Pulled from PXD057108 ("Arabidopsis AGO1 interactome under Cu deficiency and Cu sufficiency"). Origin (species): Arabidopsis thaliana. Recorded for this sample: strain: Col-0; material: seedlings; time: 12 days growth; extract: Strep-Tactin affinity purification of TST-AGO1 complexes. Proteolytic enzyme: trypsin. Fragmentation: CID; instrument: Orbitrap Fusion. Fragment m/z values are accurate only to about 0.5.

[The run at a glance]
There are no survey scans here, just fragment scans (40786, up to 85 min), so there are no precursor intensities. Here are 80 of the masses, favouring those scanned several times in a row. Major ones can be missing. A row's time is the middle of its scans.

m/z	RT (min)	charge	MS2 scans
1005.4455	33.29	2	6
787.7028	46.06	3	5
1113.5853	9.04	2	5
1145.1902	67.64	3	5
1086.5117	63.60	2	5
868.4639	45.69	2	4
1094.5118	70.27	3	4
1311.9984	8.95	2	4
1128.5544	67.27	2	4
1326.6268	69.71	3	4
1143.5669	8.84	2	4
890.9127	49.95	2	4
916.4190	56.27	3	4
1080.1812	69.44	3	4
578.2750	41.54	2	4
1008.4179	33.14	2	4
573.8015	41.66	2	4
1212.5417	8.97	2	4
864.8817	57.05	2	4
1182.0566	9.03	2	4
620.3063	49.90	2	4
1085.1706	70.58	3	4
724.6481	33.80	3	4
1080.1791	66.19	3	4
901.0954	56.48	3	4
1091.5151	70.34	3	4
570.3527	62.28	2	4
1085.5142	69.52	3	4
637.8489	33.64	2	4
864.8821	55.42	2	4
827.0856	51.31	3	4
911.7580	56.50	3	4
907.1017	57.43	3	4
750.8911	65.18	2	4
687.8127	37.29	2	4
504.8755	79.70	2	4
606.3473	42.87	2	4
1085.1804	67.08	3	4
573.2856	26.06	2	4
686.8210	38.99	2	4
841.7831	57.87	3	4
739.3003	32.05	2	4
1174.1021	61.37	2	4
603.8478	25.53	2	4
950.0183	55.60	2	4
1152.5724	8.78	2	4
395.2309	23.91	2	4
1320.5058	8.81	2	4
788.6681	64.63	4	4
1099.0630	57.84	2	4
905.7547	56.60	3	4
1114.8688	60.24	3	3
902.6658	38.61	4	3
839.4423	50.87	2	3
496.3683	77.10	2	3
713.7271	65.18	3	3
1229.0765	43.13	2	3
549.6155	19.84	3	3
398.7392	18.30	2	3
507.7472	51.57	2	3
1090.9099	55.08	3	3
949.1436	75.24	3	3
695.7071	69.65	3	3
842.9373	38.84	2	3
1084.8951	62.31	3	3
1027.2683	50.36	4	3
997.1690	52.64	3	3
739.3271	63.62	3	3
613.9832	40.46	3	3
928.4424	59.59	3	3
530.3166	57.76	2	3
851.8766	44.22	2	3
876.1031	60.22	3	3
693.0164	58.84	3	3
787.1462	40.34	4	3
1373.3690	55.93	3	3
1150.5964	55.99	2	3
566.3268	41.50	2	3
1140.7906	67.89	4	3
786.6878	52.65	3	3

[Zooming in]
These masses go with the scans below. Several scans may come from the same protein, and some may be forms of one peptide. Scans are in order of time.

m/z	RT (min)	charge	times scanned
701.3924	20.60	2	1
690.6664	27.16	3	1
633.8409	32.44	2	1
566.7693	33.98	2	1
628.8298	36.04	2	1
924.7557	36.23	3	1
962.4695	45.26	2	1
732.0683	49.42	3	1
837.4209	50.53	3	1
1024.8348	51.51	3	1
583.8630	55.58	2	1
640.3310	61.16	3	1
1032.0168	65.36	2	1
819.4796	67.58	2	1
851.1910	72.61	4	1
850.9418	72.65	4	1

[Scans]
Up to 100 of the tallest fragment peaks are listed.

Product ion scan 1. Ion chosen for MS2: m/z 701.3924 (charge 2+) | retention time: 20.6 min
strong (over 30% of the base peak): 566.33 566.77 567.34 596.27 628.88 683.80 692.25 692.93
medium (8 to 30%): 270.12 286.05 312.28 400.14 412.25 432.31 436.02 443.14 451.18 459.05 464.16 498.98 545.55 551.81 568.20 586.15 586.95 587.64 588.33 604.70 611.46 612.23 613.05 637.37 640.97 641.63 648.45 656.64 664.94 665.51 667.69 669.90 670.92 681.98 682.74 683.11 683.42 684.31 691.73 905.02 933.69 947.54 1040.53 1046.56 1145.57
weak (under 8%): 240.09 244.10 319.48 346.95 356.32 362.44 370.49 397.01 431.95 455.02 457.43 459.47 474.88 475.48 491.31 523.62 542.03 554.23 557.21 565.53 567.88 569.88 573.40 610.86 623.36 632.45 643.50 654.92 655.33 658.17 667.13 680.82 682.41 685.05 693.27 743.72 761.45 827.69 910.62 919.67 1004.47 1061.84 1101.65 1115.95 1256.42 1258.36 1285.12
Interpreted peaks:
- b2-NH3, 240.09
- b3, 356.32
- y3, 362.44
- b6-H2O, 623.36
- y12²⁺, 637.37
- b6, 641.63
- p-H2O²⁺, 692.25
- y7, 761.45
- y9, 933.69
- b10, 1040.53
- y10, 1046.56
- y11, 1145.57
Putative peptide: KQVIGDNGLDSKK - 0.90

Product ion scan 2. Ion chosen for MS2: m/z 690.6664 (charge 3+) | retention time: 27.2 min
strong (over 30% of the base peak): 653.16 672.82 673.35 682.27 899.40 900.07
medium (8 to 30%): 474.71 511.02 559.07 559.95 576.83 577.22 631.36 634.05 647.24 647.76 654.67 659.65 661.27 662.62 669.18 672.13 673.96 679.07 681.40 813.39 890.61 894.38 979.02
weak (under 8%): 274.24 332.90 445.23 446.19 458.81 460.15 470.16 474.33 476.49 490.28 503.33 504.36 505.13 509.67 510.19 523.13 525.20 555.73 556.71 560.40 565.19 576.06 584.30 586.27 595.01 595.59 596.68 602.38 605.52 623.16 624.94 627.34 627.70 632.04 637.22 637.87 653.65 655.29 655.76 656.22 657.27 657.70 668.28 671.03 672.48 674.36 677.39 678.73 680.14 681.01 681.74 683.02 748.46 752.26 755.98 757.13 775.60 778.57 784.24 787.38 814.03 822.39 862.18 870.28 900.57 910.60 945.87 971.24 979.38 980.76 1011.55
Interpreted peaks:
- b2, 274.24
- b5, 503.33
- y19³⁺, 653.16
- a7, 669.18
- y7-NH3, 673.35
- y8, 787.38
- y16²⁺, 813.39
- y18²⁺, 899.40
- y19²⁺, 979.02
Putative peptide: IC(cam)GDGGHPTIDC(cam)PVKGTTGK - 0.90

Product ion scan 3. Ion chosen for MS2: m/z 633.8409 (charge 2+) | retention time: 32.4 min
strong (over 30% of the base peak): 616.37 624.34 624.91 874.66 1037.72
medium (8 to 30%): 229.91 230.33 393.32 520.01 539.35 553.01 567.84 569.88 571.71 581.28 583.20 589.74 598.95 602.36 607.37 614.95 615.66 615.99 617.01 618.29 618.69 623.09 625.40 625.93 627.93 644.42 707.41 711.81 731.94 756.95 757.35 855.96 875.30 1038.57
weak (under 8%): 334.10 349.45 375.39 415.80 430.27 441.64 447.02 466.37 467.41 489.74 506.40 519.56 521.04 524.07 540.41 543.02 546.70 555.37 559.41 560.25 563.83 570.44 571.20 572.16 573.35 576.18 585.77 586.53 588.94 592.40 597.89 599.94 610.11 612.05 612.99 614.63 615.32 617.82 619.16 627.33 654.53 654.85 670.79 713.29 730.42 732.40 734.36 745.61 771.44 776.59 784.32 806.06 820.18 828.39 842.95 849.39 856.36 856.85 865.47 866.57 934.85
Interpreted peaks:
- b2, 230.33
- b3-H2O, 375.39
- b3, 393.32
- p-H2O²⁺, 624.91
- y5, 644.42
- b6-H2O, 734.36
- y6, 745.61
- b7, 865.47
- y7, 874.66
- y8, 1037.72
- y8 isotope, 1038.57
Putative peptide: TKYETELNLR - 0.85; else none of these - 0.15

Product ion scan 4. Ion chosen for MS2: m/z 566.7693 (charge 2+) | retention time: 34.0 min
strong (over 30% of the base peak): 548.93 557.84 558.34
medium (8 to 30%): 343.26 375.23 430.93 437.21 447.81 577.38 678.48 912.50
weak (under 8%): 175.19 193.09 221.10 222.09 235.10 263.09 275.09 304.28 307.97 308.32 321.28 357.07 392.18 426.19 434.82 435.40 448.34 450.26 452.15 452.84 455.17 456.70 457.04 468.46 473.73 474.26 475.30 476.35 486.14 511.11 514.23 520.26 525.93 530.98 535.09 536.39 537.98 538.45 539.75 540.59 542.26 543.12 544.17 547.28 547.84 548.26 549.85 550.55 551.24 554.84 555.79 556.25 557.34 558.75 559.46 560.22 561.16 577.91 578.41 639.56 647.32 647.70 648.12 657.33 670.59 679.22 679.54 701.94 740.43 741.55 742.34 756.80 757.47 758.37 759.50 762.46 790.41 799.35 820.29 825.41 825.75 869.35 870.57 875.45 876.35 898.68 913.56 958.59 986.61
Interpreted peaks:
- y1, 175.19
- a2, 193.09
- b2, 221.10
- y2, 304.28
- y3, 375.23
- b4-H2O, 437.21
- y8-H2O²⁺, 447.81
- b4, 455.17
- y4, 476.35
- b5, 556.25
- p-H2O²⁺, 557.84
- y5, 577.38
- b6, 657.33
- y6, 678.48
- b7-H2O, 740.43
- y7, 825.41
- y8, 912.50
- y8 isotope, 913.56
Putative peptide: GYSFTTTAER - 0.99

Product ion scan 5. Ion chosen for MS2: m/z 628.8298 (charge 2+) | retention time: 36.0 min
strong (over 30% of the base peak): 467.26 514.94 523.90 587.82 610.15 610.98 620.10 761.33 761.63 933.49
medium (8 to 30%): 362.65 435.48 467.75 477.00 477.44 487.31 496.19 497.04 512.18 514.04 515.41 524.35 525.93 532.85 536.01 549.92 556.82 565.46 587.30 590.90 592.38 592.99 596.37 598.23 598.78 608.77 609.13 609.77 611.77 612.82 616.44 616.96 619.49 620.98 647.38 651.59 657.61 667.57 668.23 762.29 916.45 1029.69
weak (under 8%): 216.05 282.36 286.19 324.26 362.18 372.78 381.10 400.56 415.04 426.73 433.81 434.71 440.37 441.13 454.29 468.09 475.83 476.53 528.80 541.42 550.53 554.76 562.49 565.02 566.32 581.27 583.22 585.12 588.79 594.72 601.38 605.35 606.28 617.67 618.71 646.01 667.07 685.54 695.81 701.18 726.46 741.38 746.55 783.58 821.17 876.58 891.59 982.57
Compared with scan 1, this peptide measures about 145.13 Da lighter. Shared peaks include scan 1's y3, y7 and y9. Shifted by that mass: that scan's b6 to 496.19 (b5 here).
Interpreted peaks:
- y3, 362.18
- y9²⁺, 467.26
- y4, 477.44
- b5, 496.19
- y10²⁺, 523.90
- b6-H2O, 592.38
- b6, 610.15
- p-H2O²⁺, 620.10
- y6, 647.38
- y7, 761.33
- y9-NH3, 916.45
- y9, 933.49
- b10, 982.57
Putative peptide: (pyro)-QVIGDNGLDSKK - 0.99

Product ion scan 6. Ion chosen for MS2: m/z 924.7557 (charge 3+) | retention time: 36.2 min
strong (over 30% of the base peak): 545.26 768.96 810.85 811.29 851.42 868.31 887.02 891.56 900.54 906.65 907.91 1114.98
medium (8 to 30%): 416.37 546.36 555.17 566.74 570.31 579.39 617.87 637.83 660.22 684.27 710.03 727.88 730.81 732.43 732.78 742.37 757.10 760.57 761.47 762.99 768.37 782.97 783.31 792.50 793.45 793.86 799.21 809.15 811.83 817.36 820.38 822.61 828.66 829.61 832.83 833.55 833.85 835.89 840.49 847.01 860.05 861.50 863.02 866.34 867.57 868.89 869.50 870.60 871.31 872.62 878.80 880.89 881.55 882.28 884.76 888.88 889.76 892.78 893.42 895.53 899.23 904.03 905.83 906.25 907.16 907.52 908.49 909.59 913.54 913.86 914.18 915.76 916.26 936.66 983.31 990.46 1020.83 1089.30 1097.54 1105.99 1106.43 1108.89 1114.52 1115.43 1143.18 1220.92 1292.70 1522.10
Interpreted peaks:
- b4, 545.26
- b4 isotope, 546.36
- b10²⁺, 570.31
- y17²⁺, 817.36
- b15²⁺, 832.83
- y9, 851.42
- b16²⁺, 868.31
- y10, 908.49
- y10 isotope, 909.59
- y23²⁺, 1114.98
- b24²⁺, 1220.92
- y14, 1292.70
Putative peptide: SRWDPPPSESINNPSAEGGTDSGTGTR - 0.90

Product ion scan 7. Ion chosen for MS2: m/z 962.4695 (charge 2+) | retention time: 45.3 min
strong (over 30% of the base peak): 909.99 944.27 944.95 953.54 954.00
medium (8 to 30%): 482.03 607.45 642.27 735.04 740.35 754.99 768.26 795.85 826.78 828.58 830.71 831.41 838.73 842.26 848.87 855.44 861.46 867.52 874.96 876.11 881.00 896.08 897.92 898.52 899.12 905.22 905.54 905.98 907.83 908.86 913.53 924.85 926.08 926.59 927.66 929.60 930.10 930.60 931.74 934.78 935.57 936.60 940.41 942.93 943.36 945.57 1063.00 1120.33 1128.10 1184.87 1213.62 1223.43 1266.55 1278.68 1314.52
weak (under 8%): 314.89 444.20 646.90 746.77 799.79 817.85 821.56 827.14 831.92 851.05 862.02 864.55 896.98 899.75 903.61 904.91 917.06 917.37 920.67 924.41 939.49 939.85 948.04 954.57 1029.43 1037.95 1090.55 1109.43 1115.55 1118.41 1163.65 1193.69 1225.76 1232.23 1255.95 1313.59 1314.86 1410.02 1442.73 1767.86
Interpreted peaks:
- b6 or y10²⁺, 642.27
- y5, 740.35
- y6, 855.44
- y15²⁺, 897.92
- b9, 913.53
- p-H2O²⁺, 953.54
- b11, 1184.87
- y9, 1225.76
- b12, 1313.59
- b13, 1442.73
Putative peptide: ELATLNGTIRDEEFC(cam)R - 0.99

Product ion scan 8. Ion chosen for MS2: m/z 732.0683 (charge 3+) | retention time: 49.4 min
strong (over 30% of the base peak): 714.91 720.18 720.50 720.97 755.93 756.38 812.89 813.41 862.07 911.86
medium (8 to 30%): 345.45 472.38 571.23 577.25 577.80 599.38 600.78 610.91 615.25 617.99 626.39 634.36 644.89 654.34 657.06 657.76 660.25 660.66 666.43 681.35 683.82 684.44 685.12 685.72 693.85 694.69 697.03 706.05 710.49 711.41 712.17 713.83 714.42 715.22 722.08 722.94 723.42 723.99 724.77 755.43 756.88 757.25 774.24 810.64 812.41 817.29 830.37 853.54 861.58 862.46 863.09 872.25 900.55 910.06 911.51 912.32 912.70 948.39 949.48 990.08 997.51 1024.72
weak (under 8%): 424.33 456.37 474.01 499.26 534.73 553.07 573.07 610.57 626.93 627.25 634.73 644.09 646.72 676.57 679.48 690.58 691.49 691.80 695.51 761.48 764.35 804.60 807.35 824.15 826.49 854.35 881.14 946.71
Interpreted peaks:
- y4, 456.37
- b5, 472.38
- b6, 571.23
- y10²⁺, 577.25
- b12²⁺, 599.38
- y11²⁺, 634.36
- b7-H2O, 666.43
- b7, 684.44
- y12²⁺, 685.12
- y13²⁺, 720.18
- b8, 755.43
- y14²⁺, 756.38
- y15²⁺, 812.89
- b9, 826.49
- y16²⁺, 862.07
- y8, 900.55
- y17²⁺, 911.86
- y9, 997.51
Putative peptide: TDGVVVIAATNRPDSIEPALR - 0.98

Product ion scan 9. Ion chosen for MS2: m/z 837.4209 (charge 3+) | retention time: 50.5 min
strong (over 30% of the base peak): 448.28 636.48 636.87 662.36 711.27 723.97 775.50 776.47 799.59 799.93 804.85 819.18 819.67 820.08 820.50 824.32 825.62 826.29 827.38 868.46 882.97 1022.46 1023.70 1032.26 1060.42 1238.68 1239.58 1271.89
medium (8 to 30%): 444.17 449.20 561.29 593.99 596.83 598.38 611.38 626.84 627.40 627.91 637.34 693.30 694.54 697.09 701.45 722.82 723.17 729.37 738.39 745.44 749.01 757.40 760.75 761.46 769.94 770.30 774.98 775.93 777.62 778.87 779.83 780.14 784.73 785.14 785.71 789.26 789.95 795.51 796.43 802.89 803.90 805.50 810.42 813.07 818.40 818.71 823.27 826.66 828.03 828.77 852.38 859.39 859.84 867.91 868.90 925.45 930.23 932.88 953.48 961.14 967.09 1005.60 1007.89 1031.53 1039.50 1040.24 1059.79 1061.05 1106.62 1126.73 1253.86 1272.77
Interpreted peaks:
- y4, 448.28
- y4 isotope, 449.20
- y5, 561.29
- y12²⁺, 636.48
- y6, 662.36
- b7-H2O, 701.45
- y14²⁺ or y7-H2O, 757.40
- y7, 775.50
- a8, 805.50
- b15²⁺, 818.40
- b16²⁺, 867.91
- b19²⁺, 1031.53
- b20²⁺, 1060.42
- b11, 1238.68
- b11 isotope, 1239.58
Putative peptide: TSSSVEKNYELPDGQVITIGSER via the M+1 peak - 0.75; else none of these - 0.25

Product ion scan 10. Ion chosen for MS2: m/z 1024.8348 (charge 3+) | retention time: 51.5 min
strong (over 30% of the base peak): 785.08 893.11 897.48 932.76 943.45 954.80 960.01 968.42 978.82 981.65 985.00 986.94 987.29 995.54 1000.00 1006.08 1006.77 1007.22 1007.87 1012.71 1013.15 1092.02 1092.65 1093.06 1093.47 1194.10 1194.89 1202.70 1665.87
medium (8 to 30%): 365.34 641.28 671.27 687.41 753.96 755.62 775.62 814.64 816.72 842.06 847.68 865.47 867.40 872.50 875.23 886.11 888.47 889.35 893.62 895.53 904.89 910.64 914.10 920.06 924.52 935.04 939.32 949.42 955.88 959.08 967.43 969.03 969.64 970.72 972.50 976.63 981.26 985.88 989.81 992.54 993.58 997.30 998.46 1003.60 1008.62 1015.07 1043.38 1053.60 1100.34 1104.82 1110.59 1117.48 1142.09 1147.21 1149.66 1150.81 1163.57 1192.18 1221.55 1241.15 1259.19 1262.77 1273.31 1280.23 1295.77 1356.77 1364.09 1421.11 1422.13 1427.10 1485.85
Interpreted peaks:
- y3, 365.34
- y15²⁺, 889.35
- y21²⁺, 1194.10
- b22²⁺, 1241.15
- b12, 1295.77
Putative peptide: QEVSNQPAGQQQQLQQPDQNAYLNAFK - 0.60; else none of these - 0.40

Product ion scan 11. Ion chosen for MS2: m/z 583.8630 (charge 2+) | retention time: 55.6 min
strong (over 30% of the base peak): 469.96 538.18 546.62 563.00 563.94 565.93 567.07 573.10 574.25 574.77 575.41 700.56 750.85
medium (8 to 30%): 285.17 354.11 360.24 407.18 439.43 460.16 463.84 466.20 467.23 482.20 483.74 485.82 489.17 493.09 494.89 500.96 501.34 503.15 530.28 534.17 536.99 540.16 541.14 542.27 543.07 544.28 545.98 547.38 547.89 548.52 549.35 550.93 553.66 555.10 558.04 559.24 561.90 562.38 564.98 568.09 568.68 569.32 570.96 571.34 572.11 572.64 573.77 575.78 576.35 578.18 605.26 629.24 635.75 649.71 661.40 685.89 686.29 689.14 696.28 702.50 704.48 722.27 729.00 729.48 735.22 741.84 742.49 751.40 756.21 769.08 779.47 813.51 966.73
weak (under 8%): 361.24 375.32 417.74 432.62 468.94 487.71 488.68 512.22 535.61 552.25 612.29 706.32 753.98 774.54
Interpreted peaks:
- b3, 354.11
- b4, 467.23
- y4, 501.34
- b5, 538.18
- p-H2O²⁺, 574.77
- y5-NH3, 612.29
- y5, 629.24
- y6, 700.56
- b7, 779.47
- y7, 813.51
Putative peptide: (pyro)-QEIIAQIIKK - 0.90

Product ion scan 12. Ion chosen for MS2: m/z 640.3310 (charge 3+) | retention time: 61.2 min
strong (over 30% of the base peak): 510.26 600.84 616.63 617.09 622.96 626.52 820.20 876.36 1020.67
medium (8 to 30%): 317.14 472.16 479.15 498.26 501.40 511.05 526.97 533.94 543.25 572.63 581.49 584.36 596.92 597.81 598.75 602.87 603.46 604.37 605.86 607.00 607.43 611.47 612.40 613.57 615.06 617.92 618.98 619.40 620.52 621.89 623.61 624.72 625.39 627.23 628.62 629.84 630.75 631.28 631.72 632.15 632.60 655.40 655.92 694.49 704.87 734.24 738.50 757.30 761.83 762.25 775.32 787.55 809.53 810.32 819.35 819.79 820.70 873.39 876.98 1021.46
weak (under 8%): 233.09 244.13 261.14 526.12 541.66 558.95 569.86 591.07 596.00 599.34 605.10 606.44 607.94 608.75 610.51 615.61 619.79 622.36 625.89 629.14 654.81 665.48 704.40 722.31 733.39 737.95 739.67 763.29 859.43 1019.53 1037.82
Interpreted peaks:
- b9²⁺, 498.26
- y10²⁺ or b11²⁺, 598.75
- y16³⁺, 617.09
- y5, 622.96
- y11²⁺, 654.81
- y12²⁺, 704.40
- b13²⁺, 722.31
- y13²⁺, 761.83
- y14²⁺, 819.35
- y15²⁺, 876.36
Putative peptide: APIDDVIDRVTTM(ox)GFPR - 0.90

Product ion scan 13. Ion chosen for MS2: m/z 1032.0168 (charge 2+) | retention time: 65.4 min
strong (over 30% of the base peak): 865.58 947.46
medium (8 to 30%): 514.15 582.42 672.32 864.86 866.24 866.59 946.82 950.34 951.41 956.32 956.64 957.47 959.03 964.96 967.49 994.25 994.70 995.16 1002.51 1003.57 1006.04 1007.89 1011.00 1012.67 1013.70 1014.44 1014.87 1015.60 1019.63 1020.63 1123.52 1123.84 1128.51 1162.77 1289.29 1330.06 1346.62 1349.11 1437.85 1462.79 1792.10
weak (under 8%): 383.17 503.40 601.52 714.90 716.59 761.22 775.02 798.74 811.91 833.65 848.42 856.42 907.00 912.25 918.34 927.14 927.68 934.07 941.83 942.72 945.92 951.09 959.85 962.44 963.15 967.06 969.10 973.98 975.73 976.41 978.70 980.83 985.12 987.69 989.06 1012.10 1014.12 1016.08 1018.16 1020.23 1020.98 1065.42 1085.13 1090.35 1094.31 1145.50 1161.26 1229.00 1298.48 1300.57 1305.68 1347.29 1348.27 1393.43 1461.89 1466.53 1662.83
Interpreted peaks:
- y4-H2O, 514.15
- b6, 672.32
- y17²⁺, 967.49
Putative peptide: EAMVIKAVDFNEAINDQR - 0.25; else EQENLIEIFSEERDRR - 0.15; else none of these - 0.60
More than one peptide fits the precursor and some of the fragments.

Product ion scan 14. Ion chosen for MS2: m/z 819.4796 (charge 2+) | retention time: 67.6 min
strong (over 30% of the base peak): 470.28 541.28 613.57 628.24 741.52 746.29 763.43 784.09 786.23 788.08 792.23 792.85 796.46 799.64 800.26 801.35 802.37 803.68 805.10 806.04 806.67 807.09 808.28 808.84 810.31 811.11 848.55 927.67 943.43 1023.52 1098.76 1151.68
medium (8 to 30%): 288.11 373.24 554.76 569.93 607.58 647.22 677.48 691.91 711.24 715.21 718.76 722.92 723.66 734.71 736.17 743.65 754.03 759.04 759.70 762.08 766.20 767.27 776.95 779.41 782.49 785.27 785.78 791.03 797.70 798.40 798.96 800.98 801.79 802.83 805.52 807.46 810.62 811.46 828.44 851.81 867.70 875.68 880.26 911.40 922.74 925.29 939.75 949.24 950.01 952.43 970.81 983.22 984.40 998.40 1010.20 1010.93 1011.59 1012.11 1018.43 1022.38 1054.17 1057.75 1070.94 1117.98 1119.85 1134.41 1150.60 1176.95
Interpreted peaks:
- y3, 373.24
- y4, 470.28
- y5, 541.28
- y6, 628.24
- y7, 741.52
- p-H2O²⁺, 810.31
- b12-H2O, 1150.60
Putative peptide: TALVSIQALLSAPEPK - 0.90

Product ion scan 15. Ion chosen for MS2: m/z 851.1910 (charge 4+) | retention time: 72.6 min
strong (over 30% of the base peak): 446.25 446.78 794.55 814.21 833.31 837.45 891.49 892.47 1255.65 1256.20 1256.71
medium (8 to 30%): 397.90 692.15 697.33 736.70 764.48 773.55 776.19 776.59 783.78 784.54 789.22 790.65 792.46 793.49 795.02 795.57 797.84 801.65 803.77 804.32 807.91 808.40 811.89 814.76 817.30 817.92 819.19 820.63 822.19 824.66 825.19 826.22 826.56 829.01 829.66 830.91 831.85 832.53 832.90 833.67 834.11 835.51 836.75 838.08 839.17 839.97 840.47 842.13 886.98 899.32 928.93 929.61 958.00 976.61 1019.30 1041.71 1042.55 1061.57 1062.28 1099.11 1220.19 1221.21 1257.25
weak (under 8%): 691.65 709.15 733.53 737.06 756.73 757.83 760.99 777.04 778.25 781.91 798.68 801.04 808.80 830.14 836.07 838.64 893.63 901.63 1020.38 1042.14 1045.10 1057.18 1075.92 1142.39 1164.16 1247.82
Interpreted peaks:
- y8²⁺, 397.90
- y9²⁺, 446.25
- y7, 697.33
- y8, 794.55
- b23³⁺, 814.21
- y9, 891.49
- y9 isotope, 892.47
- b18²⁺, 976.61
- b19²⁺, 1042.14
- b20²⁺, 1099.11
- b24²⁺, 1256.20
Putative peptide: KLTEN(deam)GQAVDLNVVLDKLMNEGGAPPGGFFGGR - 0.25; else KLTENGQAVDLNVVLDKLMNEGGAPPGGFFGGR via the M+1 peak - 0.20; else KLTENGQ(deam)AVDLNVVLDKLMNEGGAPPGGFFGGR - 0.05; else KLTENGQAVDLN(deam)VVLDKLMNEGGAPPGGFFGGR - 0.05; else none of these - 0.45

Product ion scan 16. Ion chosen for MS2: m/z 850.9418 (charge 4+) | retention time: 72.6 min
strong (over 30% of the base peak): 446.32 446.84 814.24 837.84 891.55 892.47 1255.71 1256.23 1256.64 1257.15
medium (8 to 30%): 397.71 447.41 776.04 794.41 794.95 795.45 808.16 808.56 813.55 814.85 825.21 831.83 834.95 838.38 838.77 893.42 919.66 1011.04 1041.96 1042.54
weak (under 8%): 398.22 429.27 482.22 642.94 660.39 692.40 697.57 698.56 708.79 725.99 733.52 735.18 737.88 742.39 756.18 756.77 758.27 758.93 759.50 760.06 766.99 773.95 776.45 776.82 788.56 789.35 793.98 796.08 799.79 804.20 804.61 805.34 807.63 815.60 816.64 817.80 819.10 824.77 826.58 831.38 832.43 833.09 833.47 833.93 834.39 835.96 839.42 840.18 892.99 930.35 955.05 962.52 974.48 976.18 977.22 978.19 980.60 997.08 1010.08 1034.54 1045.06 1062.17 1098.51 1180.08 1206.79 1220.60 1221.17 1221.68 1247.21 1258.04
Interpreted peaks:
- y8²⁺, 397.71
- y9²⁺, 446.32
- b21³⁺, 776.04
- y8, 794.41
- b22³⁺, 794.95
- y9, 891.55
- y9 isotope, 892.47
- b17²⁺, 919.66
- y10, 962.52
- b19²⁺, 1041.96
- b24²⁺, 1255.71
Putative peptide: KLTENGQAVDLNVVLDKLMNEGGAPPGGFFGGR - 0.90

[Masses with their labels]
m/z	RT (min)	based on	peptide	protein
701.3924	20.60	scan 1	KQVIGDNGLDSKK	Proline-rich receptor-like kinase, putative (DUF1421) (F4J3J5)
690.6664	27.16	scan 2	IC(cam)GDGGHPTIDC(cam)PVKGTTGK	SF1
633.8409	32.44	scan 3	TKYETELNLR	-
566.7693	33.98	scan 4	GYSFTTTAER	ACT1 (or a close relative)
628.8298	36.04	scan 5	(pyro)-QVIGDNGLDSKK	Proline-rich receptor-like kinase, putative (DUF1421) (F4J3J5)
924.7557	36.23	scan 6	SRWDPPPSESINNPSAEGGTDSGTGTR	SF1
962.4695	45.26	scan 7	ELATLNGTIRDEEFC(cam)R	SF1
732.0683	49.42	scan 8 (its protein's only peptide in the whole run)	TDGVVVIAATNRPDSIEPALR	CIP111 (rests on one peptide)
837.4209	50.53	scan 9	TSSSVEKNYELPDGQVITIGSER via the M+1 peak (uncertain)	ACT1, if the peptide is right
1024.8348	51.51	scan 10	QEVSNQPAGQQQQLQQPDQNAYLNAFK (uncertain)	ARF8, if the peptide is right
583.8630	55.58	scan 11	(pyro)-QEIIAQIIKK	SF1
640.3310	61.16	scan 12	APIDDVIDRVTTM(ox)GFPR	Proline-rich receptor-like kinase, putative (DUF1421) (F4J3J5)
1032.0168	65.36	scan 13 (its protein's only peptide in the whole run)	EAMVIKAVDFNEAINDQR (only a guess)	Potassium transporter (A0A7G2F9S8), if the peptide is right (rests on one peptide)
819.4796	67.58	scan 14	TALVSIQALLSAPEPK	UBC27
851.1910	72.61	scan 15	KLTEN(deam)GQAVDLNVVLDKLMNEGGAPPGGFFGGR (only a guess)	Proline-rich receptor-like kinase, putative (DUF1421) (F4J3J5), if the peptide is right
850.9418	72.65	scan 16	KLTENGQAVDLNVVLDKLMNEGGAPPGGFFGGR	Proline-rich receptor-like kinase, putative (DUF1421) (F4J3J5)

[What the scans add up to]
- Scans 1, 5, 12 and 16: 4 peptides of Proline-rich receptor-like kinase, putative (DUF1421) (At3g01560, F4J3J5). These scans cover residues 40-52, 454-470 and 479-511 of its 511 residues. Scan 15 may belong here too.
- Scans 2, 6, 7 and 11: 4 peptides of Splicing factor-like protein 1 (SF1, Q9LU44). These scans cover residues 98-124, 217-226, 349-364 and 391-410 of its 804 residues.